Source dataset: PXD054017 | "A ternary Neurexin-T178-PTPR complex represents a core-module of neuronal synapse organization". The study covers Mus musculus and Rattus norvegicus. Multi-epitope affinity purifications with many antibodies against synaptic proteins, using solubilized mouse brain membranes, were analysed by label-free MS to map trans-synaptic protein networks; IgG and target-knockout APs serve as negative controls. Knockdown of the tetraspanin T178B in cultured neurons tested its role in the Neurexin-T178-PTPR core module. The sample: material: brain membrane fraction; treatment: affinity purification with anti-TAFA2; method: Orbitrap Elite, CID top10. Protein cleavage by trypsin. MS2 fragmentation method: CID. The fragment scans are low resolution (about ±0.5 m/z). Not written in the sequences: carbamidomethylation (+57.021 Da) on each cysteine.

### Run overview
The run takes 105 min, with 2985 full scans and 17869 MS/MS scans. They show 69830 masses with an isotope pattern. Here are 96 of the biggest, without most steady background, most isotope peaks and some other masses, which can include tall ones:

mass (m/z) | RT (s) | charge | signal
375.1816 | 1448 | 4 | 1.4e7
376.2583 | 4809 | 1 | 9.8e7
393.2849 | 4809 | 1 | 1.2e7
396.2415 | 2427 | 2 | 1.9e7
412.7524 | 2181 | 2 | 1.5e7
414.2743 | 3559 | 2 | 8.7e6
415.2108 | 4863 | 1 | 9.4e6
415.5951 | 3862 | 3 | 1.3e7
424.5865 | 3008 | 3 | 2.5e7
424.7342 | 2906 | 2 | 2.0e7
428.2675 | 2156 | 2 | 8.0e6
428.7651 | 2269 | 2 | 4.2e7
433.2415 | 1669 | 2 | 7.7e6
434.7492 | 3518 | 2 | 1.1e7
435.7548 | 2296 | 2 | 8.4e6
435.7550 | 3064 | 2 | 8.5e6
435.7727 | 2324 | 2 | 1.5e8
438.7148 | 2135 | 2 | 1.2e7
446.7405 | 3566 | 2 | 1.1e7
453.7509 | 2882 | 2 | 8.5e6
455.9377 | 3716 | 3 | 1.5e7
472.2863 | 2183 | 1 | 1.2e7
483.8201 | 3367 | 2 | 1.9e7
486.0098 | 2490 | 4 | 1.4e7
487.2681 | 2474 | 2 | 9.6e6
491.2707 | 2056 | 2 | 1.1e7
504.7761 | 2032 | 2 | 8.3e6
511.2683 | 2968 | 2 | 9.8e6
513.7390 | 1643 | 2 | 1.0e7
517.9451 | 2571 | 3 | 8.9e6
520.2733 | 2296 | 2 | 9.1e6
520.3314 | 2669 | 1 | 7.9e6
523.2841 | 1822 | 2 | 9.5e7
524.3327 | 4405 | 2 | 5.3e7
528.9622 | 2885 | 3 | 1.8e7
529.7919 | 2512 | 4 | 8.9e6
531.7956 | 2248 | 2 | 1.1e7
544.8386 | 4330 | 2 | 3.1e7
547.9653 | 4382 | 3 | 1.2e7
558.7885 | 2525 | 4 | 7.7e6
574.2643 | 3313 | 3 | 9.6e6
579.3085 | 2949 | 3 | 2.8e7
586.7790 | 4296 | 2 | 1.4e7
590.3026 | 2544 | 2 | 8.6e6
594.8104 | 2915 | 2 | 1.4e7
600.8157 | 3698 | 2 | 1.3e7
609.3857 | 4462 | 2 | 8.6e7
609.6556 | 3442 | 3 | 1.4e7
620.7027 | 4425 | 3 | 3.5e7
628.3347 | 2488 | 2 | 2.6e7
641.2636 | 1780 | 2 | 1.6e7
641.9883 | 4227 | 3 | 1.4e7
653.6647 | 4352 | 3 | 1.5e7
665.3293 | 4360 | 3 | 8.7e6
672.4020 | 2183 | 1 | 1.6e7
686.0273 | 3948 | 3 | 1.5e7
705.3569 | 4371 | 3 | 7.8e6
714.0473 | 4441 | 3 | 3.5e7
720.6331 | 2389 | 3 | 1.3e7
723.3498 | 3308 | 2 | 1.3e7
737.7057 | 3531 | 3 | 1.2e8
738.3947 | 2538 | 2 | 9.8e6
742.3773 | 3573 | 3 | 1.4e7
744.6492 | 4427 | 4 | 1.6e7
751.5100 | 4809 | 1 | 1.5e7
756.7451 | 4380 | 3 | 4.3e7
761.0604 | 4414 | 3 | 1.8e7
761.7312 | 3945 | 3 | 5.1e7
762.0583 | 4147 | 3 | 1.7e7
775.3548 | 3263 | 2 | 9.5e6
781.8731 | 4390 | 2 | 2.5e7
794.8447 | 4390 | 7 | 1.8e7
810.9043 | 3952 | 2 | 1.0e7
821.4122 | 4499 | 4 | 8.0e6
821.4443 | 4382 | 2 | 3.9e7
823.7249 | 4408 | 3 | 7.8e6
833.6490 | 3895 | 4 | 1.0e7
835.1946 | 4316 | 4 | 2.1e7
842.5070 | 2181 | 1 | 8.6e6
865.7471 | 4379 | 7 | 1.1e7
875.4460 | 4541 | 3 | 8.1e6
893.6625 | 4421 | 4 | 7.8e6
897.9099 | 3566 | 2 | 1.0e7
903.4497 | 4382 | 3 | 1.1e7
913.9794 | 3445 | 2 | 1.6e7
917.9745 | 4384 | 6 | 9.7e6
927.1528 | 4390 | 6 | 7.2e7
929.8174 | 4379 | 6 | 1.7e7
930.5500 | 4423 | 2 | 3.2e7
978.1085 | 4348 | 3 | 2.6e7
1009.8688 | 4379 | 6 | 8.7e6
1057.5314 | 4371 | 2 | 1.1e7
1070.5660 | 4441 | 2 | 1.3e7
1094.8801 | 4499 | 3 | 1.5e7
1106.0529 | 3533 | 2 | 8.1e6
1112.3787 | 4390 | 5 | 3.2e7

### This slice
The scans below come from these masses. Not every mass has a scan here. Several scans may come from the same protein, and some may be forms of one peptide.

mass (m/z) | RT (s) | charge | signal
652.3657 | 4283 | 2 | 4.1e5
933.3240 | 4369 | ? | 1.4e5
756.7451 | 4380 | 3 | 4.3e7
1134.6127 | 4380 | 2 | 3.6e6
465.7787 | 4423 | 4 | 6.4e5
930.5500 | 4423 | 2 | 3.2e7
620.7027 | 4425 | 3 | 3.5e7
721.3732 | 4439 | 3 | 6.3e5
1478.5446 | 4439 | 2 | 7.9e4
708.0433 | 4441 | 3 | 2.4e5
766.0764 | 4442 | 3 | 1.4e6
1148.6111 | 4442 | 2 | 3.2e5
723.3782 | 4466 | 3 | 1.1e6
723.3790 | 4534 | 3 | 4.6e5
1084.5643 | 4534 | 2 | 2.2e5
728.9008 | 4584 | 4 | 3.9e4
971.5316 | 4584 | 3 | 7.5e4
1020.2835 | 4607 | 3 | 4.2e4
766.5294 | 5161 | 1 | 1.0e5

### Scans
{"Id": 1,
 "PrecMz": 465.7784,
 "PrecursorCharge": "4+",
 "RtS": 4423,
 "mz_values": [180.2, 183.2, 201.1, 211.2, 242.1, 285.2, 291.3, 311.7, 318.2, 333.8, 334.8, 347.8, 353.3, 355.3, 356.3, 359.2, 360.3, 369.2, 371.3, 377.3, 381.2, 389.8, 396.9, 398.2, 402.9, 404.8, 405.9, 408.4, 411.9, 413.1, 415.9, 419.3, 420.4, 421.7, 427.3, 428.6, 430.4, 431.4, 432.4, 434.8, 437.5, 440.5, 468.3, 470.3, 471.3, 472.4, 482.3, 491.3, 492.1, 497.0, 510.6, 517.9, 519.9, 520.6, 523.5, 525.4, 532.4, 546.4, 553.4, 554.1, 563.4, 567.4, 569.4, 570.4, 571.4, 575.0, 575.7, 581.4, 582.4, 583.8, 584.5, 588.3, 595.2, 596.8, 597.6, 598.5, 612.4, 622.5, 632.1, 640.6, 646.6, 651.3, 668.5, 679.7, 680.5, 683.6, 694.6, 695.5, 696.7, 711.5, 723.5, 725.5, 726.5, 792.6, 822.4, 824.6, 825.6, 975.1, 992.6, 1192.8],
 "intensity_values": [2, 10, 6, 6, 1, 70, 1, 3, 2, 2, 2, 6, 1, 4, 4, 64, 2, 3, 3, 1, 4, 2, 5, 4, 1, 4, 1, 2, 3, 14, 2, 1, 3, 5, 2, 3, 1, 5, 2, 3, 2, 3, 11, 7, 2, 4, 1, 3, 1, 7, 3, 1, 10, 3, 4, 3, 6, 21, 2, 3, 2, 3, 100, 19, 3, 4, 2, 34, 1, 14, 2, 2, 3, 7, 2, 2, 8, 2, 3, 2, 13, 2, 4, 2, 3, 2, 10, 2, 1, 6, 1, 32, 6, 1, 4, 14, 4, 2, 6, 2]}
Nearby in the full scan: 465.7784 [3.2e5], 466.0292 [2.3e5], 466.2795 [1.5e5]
Top hit: LSPAVLLQGLAEVPIPSR 99%
Fragment ions: [(359.2, "y3"), (472.4, "y4"), (569.4, "y5"), (285.2, "y5++"), (668.5, "y6"), (434.8, "y8++"), (491.3, "y9++"), (519.9, "y10++"), (583.8, "y11++"), (640.6, "y12++"), (201.1, "b2"), (369.2, "b4"), (468.3, "b5"), (581.4, "b6"), (694.6, "b7"), (992.6, "b10"), (497.0, "b10++"), (532.4, "b11++"), (1192.8, "b12"), (646.6, "b13++"), (183.2, "b2-H2O"), (563.4, "b6-H2O"), (360.3, "y3 isotope"), (570.4, "y5 isotope"), (582.4, "b6 isotope"), (695.5, "b7 isotope")]

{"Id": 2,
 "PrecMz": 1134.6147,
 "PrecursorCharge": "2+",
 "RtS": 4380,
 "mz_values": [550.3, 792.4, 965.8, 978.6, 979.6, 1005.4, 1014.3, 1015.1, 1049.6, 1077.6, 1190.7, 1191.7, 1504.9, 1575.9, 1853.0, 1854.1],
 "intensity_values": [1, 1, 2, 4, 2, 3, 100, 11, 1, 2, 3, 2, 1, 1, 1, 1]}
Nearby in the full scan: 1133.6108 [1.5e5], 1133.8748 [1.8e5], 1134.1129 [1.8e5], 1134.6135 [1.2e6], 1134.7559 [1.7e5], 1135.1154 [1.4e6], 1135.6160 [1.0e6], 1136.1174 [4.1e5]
Top hit: KIPPGAEASNILVGELEFLDR 90%
Fragment ions: [(550.3, "y4"), (792.4, "y6"), (978.6, "y8"), (1077.6, "y9"), (1190.7, "y10"), (1504.9, "y13"), (1575.9, "y14"), (965.8, "y18++"), (1014.3, "y19++"), (1191.7, "b12"), (979.6, "y8 isotope")]

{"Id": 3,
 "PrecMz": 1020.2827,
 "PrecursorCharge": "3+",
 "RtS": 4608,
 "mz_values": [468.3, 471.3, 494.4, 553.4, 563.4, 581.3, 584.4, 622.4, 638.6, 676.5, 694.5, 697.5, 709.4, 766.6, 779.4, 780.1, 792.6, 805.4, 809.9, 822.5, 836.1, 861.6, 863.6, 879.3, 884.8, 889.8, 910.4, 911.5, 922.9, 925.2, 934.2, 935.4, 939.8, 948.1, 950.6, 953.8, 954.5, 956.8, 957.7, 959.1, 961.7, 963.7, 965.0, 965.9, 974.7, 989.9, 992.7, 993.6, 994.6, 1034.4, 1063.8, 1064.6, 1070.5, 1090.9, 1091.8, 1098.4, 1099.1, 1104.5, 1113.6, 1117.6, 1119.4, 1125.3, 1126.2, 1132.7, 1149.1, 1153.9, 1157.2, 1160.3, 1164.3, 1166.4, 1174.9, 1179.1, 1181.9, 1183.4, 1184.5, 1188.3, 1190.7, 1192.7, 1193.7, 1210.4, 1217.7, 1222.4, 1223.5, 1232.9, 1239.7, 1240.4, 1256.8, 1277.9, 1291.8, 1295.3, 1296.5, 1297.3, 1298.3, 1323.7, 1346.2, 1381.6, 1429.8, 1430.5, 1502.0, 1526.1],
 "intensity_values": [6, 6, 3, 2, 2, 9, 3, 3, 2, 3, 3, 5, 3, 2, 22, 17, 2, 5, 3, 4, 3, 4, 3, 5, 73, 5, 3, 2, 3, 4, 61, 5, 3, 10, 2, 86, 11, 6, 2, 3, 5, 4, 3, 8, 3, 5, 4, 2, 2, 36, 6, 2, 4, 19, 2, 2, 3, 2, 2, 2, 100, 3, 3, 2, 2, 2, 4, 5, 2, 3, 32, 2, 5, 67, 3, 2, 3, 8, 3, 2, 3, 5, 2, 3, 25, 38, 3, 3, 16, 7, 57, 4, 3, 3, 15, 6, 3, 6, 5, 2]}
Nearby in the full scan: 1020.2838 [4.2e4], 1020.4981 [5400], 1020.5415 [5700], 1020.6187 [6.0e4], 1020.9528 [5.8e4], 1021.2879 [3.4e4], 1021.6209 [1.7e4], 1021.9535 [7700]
Against scan 1, the neutral mass is about 1198.74 Da heavier. Shared peaks include scan 1's b5, b6, b7 and b12. Shifted by that mass, divided by the ion's charge: that scan's y5++ to 884.8 (y16++ here), y8++ to 1034.4 (y19++ here), y9++ to 1090.9 (y20++ here), y10++ to 1119.4 (y21++ here), y11++ to 1183.4 (y22++ here).
Top hit: LSPAVLLQGLAEVPIPSRFLFILLGPLGK 99%
Fragment ions: [(471.3, "y5"), (584.4, "y6"), (697.5, "y7"), (779.4, "y14++"), (836.1, "y15++"), (884.8, "y16++"), (934.2, "y17++"), (1034.4, "y19++"), (1090.9, "y20++"), (1119.4, "y21++"), (1183.4, "y22++"), (1239.7, "y23++"), (1296.5, "y24++"), (1346.2, "y25++"), (1429.8, "y27++"), (953.8, "y27+++"), (468.3, "b5"), (581.3, "b6"), (694.5, "b7"), (822.5, "b8"), (1192.7, "b12"), (1291.8, "b13"), (1502.0, "b15"), (792.6, "y8-H2O"), (563.4, "b6-H2O"), (805.4, "b8-NH3"), (1193.7, "b12 isotope")]

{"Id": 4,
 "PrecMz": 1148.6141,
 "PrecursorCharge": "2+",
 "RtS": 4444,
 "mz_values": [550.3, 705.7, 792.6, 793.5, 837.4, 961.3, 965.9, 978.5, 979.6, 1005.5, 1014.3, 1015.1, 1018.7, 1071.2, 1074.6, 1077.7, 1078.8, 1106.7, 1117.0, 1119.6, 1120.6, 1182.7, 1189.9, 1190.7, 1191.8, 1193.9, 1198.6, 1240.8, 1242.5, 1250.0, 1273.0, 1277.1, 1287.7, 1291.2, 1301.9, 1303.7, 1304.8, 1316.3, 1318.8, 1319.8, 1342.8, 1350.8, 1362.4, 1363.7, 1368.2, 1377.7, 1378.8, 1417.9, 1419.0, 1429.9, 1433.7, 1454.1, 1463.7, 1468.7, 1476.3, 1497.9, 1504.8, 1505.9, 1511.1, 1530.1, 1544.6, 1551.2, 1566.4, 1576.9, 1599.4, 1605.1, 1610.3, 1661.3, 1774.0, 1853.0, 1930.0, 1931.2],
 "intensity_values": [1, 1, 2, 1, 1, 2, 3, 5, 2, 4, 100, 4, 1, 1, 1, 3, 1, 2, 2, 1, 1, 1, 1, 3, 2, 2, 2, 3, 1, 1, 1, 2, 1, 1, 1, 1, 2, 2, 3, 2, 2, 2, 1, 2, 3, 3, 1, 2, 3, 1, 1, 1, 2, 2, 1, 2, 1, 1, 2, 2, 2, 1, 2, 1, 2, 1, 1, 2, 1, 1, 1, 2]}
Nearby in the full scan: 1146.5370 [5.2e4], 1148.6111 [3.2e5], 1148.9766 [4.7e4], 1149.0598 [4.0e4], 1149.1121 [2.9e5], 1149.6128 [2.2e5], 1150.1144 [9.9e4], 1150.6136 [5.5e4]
Compared with scan 2, the neutral mass is about 28.00 Da heavier. Shared peaks include that scan's y8, y9, y10, y18++ and y19++.
Top hit: [Formyl]-KIPPGAEASNILVGELEFLDR 60% or K[Formyl]IPPGAEASNILVGELEFLDR 25%
Fragment ions for the leading candidate: [(978.5, "y8"), (1077.7, "y9"), (1190.7, "y10"), (1417.9, "y12"), (965.9, "y18++"), (1014.3, "y19++"), (1318.8, "b13"), (979.6, "y8 isotope"), (1078.8, "y9 isotope"), (1319.8, "b13 isotope"), (1419.0, "y12 isotope")]

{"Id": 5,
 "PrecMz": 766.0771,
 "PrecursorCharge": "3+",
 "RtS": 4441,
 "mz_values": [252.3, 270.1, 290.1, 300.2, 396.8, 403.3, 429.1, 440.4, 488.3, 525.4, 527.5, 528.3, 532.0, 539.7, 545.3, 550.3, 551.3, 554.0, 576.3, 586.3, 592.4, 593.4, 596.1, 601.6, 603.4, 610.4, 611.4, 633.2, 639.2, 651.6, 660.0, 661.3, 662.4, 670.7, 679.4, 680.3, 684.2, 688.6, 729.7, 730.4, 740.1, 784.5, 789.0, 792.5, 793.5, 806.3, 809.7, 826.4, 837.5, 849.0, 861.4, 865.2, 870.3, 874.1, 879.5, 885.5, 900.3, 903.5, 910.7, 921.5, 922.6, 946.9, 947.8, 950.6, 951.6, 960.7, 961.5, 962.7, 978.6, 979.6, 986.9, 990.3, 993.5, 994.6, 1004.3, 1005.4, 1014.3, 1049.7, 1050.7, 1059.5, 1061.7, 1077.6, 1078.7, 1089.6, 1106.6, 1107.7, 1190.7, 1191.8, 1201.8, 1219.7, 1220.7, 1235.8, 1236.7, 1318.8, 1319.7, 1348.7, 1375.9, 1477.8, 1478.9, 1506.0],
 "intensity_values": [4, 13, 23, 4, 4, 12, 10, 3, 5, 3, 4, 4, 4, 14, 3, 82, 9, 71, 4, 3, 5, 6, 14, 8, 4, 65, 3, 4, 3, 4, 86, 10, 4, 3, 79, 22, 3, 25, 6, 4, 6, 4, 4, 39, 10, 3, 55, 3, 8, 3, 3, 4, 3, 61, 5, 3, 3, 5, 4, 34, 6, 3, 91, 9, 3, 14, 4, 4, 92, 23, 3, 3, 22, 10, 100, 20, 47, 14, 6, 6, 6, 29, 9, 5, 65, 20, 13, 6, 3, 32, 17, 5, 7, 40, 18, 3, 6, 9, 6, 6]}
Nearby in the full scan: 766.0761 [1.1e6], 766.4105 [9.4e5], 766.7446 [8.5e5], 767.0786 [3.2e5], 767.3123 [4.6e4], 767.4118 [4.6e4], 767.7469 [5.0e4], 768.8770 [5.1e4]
Against scan 2, the neutral mass is about 27.99 Da heavier. Recurring here: that scan's y4, y8, y9, y10 and y19++. Shifted by that mass: scan 2's b12 to 1219.7.
Top hit: [Formyl]-KIPPGAEASNILVGELEFLDR 60% or K[Formyl]IPPGAEASNILVGELEFLDR 5% or KIPPGAEAS[Formyl]NILVGELEFLDR 5%
Fragment ions for the leading candidate: [(290.1, "y2"), (403.3, "y3"), (550.3, "y4"), (679.4, "y5"), (921.5, "y7"), (978.6, "y8"), (1077.6, "y9"), (1190.7, "y10"), (596.1, "y10++"), (1014.3, "y19++"), (270.1, "b2"), (592.4, "b6"), (879.5, "b9"), (993.5, "b10"), (1106.6, "b11"), (554.0, "b11++"), (1219.7, "b12"), (610.4, "b12++"), (1318.8, "b13"), (660.0, "b13++"), (1375.9, "b14"), (688.6, "b14++"), (809.7, "b16++"), (874.1, "b17++"), (947.8, "b18++"), (1004.3, "b19++"), (661.3, "y5-H2O"), (903.5, "y7-H2O"), (1059.5, "y9-H2O"), (1089.6, "b11-NH3"), (792.5, "y6 or b8"), (551.3, "y4 isotope"), (680.3, "y5 isotope"), (922.6, "y7 isotope"), (979.6, "y8 isotope"), (994.6, "b10 isotope"), (1078.7, "y9 isotope"), (1107.7, "b11 isotope"), (1191.8, "y10 isotope"), (1220.7, "b12 isotope"), (1319.7, "b13 isotope")]

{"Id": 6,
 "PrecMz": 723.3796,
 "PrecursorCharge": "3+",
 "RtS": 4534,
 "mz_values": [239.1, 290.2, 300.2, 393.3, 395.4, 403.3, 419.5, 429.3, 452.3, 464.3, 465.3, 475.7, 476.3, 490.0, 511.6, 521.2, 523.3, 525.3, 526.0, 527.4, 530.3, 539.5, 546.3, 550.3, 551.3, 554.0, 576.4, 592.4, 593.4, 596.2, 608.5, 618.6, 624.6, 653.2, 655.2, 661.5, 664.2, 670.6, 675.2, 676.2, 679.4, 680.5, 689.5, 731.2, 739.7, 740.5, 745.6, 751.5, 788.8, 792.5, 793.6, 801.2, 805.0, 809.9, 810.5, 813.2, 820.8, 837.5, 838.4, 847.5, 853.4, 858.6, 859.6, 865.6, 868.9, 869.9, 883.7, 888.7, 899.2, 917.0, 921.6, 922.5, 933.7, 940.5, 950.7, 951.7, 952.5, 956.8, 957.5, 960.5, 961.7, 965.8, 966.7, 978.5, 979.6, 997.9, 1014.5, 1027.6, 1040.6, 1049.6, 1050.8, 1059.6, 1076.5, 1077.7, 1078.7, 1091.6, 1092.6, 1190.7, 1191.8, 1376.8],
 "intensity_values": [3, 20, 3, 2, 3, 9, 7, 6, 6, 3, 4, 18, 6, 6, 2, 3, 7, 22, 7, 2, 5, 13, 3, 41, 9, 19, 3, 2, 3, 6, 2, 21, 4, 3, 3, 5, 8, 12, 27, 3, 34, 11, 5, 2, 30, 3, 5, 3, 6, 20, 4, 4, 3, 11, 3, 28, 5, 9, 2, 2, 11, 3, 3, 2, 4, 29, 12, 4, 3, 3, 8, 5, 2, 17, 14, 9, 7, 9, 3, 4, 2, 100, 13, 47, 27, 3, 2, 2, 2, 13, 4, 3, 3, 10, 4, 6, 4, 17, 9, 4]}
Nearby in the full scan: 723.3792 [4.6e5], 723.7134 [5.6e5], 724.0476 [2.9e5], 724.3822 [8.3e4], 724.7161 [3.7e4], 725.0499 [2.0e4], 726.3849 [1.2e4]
Compared with scan 2, the neutral mass is about 100.10 Da lighter. Recurring here: that scan's y4, y6, y9 and y18++. Moved by the same mass: scan 2's b12 to 1091.6 (b11 here).
Top hit: [Formyl]-IPPGAEASNILVGELEFLDR 75%
Fragment ions: [(290.2, "y2"), (403.3, "y3"), (550.3, "y4"), (679.4, "y5"), (792.5, "y6"), (921.6, "y7"), (1077.7, "y9"), (539.5, "y9++"), (853.4, "y15++"), (917.0, "y17++"), (965.8, "y18++"), (239.1, "b2"), (393.3, "b4"), (464.3, "b5"), (593.4, "b6"), (751.5, "b8"), (865.6, "b9"), (1091.6, "b11"), (546.3, "b11++"), (1376.8, "b14"), (809.9, "b16++"), (883.7, "b17++"), (978.5, "y8 or b10"), (1190.7, "y10 or b12"), (551.3, "y4 isotope"), (680.5, "y5 isotope"), (793.6, "y6 isotope"), (922.5, "y7 isotope"), (1078.7, "y9 isotope"), (1092.6, "b11 isotope")]

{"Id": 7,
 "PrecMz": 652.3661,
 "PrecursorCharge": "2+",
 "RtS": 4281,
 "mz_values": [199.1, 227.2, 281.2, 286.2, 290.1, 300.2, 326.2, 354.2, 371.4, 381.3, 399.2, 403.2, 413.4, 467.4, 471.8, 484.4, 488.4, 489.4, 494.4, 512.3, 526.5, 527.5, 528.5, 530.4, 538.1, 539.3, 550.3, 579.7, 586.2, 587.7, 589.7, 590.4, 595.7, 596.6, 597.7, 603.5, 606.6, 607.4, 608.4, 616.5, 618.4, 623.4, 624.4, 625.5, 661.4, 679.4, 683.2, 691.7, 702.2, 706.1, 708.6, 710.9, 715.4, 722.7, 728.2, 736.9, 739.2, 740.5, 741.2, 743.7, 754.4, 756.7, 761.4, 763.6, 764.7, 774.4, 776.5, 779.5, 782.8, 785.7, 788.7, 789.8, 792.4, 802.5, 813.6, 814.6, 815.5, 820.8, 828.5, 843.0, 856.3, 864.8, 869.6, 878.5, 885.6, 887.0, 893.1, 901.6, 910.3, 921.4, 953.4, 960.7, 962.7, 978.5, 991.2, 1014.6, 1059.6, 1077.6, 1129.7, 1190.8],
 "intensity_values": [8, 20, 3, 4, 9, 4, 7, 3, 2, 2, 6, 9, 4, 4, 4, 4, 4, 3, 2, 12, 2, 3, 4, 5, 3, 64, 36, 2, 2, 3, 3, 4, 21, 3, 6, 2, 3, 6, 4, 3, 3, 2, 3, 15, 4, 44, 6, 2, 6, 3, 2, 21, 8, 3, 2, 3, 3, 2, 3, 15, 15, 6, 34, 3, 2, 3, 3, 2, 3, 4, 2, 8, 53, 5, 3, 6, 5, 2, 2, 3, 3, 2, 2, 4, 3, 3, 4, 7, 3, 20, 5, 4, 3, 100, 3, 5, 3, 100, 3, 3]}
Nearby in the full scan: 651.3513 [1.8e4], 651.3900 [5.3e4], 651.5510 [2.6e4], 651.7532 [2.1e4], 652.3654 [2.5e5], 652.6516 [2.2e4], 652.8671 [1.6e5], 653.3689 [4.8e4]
Against scan 2, the neutral mass is about 964.50 Da lighter. Shared peaks include scan 2's y4, y6, y8 and y9. Shifted by that mass: scan 2's b12 to 227.2 (b2 here).
Top hit: ILVGELEFLDR 99%
Fragment ions: [(290.1, "y2"), (403.2, "y3"), (550.3, "y4"), (679.4, "y5"), (792.4, "y6"), (921.4, "y7"), (978.5, "y8"), (1077.6, "y9"), (539.3, "y9++"), (595.7, "y10++"), (227.2, "b2"), (326.2, "b3"), (512.3, "b5"), (625.5, "b6"), (754.4, "b7"), (901.6, "b8"), (1014.6, "b9"), (1129.7, "b10"), (661.4, "y5-H2O"), (774.4, "y6-H2O"), (1059.6, "y9-H2O"), (494.4, "b5-H2O"), (607.4, "b6-H2O"), (199.1, "a2")]

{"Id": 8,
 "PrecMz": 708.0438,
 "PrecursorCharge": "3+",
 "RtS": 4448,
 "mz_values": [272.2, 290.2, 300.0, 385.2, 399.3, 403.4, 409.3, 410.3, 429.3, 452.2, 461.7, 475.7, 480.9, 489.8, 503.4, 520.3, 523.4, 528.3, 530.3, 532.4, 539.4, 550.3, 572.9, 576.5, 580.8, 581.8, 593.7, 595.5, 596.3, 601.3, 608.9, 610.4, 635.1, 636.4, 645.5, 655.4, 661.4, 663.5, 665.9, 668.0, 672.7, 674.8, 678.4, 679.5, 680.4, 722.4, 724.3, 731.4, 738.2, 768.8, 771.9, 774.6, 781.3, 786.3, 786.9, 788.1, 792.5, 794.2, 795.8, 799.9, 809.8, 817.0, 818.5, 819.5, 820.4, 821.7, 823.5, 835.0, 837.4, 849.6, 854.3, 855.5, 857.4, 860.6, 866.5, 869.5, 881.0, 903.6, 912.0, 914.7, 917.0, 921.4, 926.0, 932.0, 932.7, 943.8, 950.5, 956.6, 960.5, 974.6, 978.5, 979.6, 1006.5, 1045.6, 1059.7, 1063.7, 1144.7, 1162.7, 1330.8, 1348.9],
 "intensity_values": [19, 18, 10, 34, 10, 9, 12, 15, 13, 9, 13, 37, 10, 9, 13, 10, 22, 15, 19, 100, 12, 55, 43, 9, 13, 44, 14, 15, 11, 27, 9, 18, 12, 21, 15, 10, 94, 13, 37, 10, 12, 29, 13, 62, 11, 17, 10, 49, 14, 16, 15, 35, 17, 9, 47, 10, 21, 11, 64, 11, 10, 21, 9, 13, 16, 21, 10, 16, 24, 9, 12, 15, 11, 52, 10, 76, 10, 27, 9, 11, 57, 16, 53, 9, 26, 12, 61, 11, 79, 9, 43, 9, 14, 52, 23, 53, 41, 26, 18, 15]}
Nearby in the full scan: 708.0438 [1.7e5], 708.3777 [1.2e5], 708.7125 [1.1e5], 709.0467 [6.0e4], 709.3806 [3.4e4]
Top hit: unknown

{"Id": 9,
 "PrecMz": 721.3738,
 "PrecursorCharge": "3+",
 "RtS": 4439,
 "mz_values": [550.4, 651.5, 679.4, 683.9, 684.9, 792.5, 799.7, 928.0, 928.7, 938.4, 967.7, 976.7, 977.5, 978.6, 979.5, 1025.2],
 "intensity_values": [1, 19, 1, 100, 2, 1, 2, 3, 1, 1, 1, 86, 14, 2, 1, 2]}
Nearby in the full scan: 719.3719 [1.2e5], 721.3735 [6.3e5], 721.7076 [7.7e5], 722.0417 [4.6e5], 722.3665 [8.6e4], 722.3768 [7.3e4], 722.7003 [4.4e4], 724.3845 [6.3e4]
Top hit: IPPGAEASNILVGELEFLDR and a sodium ion in place of a proton (+21.982 Da), position not fixed by the fragments 40%
Fragment ions: [(976.7, "y18++")]

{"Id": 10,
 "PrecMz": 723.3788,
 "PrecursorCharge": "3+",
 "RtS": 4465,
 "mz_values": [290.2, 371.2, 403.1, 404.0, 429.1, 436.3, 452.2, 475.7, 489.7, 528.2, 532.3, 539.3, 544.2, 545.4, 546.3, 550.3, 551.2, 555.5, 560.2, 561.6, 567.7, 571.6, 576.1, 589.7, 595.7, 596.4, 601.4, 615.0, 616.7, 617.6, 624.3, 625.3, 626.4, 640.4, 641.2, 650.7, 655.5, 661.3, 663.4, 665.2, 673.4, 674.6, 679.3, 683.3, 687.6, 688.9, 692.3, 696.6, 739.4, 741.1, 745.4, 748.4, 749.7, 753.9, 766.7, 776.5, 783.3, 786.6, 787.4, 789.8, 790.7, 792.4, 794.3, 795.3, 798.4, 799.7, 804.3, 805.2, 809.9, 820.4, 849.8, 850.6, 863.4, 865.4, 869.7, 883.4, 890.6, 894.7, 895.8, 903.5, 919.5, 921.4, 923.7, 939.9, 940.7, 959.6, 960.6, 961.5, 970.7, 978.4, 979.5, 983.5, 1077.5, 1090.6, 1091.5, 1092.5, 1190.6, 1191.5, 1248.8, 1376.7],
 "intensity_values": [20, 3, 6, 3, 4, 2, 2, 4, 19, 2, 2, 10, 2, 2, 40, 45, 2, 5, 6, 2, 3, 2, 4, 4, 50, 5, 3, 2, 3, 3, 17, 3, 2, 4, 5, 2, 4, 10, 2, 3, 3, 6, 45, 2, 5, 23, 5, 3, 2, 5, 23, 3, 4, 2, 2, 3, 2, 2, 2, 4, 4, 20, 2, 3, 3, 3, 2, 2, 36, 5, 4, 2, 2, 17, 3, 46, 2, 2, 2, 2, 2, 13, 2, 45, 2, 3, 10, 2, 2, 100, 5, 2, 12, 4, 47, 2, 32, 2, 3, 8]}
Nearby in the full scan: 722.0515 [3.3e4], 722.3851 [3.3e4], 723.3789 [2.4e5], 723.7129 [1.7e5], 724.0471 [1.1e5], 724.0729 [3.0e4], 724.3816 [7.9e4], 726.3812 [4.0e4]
Relative to scan 2, this peptide measures about 100.10 Da lighter. Shared peaks include that scan's y4, y6 and y9. Moved by the same mass: scan 2's b12 to 1091.5 (b11 here).
Top hit: IPPGAEAS[Formyl]NILVGELEFLDR 70% or [Formyl]-IPPGAEASNILVGELEFLDR 5%
Fragment ions for the leading candidate: [(290.2, "y2"), (403.1, "y3"), (550.3, "y4"), (679.3, "y5"), (792.4, "y6"), (921.4, "y7"), (1077.5, "y9"), (539.3, "y9++"), (436.3, "b5"), (865.4, "b9"), (1091.5, "b11"), (546.3, "b11++"), (624.3, "b13++"), (1376.7, "b14"), (688.9, "b14++"), (745.4, "b15++"), (809.9, "b16++"), (883.4, "b17++"), (939.9, "b18++"), (661.3, "y5-H2O"), (489.7, "b10++ or y8++"), (595.7, "y10++ or b12++"), (960.6, "y8-H2O or b10-H2O"), (978.4, "y8 or b10"), (1190.6, "y10 or b12"), (551.2, "y4 isotope"), (1092.5, "b11 isotope")]

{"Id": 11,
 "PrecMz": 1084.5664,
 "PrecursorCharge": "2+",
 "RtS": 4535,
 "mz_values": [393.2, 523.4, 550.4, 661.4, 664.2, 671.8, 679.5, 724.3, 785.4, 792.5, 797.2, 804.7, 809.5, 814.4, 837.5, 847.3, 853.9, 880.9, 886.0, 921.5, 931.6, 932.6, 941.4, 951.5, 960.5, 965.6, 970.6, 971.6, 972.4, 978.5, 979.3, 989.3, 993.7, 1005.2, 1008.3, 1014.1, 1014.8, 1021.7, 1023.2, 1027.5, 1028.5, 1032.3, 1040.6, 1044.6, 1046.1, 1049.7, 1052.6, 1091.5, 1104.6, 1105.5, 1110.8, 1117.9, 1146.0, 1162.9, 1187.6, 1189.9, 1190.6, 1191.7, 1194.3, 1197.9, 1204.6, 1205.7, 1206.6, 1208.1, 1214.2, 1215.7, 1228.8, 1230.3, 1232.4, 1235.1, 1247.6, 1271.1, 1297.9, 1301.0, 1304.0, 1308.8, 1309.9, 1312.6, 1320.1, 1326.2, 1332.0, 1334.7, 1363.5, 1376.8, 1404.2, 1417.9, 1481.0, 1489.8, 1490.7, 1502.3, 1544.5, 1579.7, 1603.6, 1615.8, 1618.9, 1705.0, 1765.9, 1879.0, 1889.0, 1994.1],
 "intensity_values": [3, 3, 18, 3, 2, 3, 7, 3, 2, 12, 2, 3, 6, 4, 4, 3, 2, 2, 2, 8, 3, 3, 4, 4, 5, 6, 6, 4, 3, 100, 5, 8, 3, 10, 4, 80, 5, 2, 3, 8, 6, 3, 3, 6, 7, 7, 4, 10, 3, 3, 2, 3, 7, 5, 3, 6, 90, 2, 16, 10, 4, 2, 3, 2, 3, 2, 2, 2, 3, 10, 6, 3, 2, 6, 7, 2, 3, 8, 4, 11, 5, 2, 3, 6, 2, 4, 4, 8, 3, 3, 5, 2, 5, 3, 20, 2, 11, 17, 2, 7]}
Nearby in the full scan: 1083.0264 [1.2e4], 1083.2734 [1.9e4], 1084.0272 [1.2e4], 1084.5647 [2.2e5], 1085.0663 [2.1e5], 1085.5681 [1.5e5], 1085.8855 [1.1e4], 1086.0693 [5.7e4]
Relative to scan 2, the neutral mass is about 100.10 Da lighter. Recurring here: that scan's y4, y6, y10, y18++ and y19++. Moved by the same mass: scan 2's b12 to 1091.5 (b11 here).
Top hit: [Formyl]-IPPGAEASNILVGELEFLDR 90%
Fragment ions: [(550.4, "y4"), (679.5, "y5"), (792.5, "y6"), (921.5, "y7"), (1190.6, "y10"), (1417.9, "y12"), (1705.0, "y15"), (965.6, "y18++"), (1014.1, "y19++"), (393.2, "b4"), (1091.5, "b11"), (1247.6, "b13"), (1376.8, "b14"), (1489.8, "b15"), (1618.9, "b16"), (1765.9, "b17"), (1879.0, "b18"), (1994.1, "b19"), (661.4, "y5-H2O"), (1005.2, "y19-H2O++"), (837.5, "a9"), (978.5, "y8 or b10"), (1191.7, "y10 isotope"), (1490.7, "b15 isotope")]

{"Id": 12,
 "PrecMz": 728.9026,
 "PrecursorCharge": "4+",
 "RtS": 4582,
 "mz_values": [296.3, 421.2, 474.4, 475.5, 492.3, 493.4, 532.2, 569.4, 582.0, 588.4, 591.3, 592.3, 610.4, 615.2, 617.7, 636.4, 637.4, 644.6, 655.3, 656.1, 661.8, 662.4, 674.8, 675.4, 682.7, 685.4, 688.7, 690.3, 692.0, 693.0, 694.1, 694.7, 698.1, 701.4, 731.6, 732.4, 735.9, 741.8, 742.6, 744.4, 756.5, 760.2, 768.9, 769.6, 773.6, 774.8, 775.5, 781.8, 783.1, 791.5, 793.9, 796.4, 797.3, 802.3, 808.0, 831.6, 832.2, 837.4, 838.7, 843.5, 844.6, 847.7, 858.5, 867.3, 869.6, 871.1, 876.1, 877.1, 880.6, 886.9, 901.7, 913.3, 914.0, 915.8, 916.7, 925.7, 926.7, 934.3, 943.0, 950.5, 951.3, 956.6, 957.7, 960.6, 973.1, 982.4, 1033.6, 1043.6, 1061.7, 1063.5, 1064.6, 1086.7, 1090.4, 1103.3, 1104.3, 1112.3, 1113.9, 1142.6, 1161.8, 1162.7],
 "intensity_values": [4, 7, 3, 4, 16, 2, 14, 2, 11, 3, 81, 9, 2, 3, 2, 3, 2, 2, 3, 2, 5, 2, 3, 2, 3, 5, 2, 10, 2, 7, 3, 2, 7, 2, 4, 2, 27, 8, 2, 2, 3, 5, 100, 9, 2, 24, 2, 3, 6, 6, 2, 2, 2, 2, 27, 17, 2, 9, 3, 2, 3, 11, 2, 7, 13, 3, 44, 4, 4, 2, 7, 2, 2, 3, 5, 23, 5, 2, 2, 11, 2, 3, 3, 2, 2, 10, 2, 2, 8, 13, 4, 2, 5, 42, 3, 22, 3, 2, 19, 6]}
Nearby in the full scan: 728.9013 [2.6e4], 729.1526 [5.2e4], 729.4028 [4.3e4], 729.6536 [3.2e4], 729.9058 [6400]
Top hit: IPPGAEASNILVGELEFLDRTVVAFVR 99%
Fragment ions: [(421.2, "y3"), (492.3, "y4"), (591.3, "y5"), (690.3, "y6"), (791.5, "y7"), (847.7, "y14++"), (876.1, "y15++"), (925.7, "y16++"), (982.4, "y17++"), (636.4, "b7"), (837.4, "b9"), (950.5, "b10"), (1063.5, "b11"), (582.0, "b12++"), (674.8, "b14++"), (869.6, "b17++"), (1061.7, "b20++"), (1112.3, "b21++"), (1161.8, "b22++"), (1103.3, "b21-H2O++"), (532.2, "b11++ or y9++"), (493.4, "y4 isotope"), (592.3, "y5 isotope"), (951.3, "b10 isotope"), (1064.6, "b11 isotope")]

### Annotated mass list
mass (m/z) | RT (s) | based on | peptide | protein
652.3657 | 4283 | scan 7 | ILVGELEFLDR | Slc4a10
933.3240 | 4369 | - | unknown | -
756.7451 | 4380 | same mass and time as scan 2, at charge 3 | KIPPGAEASNILVGELEFLDR | Slc4a10
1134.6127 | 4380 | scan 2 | KIPPGAEASNILVGELEFLDR | Slc4a10
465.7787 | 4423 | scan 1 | LSPAVLLQGLAEVPIPSR | Slc4a10
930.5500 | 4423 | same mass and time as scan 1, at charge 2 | LSPAVLLQGLAEVPIPSR | Slc4a10
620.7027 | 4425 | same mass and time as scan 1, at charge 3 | LSPAVLLQGLAEVPIPSR | Slc4a10
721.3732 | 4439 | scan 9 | IPPGAEASNILVGELEFLDR plus a sodium ion in place of a proton (+21.982 Da), site not determined (only a guess) | Slc4a10, if the peptide is right
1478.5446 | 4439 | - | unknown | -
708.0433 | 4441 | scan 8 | unknown | -
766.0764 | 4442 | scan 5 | [Formyl]-KIPPGAEASNILVGELEFLDR (uncertain) | Slc4a10, if the peptide is right
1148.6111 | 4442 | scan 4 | [Formyl]-KIPPGAEASNILVGELEFLDR (site uncertain) | Slc4a10
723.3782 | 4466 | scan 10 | IPPGAEAS[Formyl]NILVGELEFLDR (uncertain) | Slc4a10, if the peptide is right
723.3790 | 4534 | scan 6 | [Formyl]-IPPGAEASNILVGELEFLDR (uncertain) | Slc4a10, if the peptide is right
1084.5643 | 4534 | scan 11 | [Formyl]-IPPGAEASNILVGELEFLDR | Slc4a10
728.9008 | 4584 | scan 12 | IPPGAEASNILVGELEFLDRTVVAFVR | Slc4a10
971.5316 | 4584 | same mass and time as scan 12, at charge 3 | IPPGAEASNILVGELEFLDRTVVAFVR | Slc4a10
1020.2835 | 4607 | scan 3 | LSPAVLLQGLAEVPIPSRFLFILLGPLGK | Slc4a10
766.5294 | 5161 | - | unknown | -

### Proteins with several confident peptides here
- Scans 1, 2, 3, 4, 7, 11 and 12: 6 peptides of Sodium-driven chloride bicarbonate exchanger (Slc4a10, Q5DTL9). These scans cover residues 324-380 of its 1118 residues. Scans 5, 6, 9 and 10 may belong here too.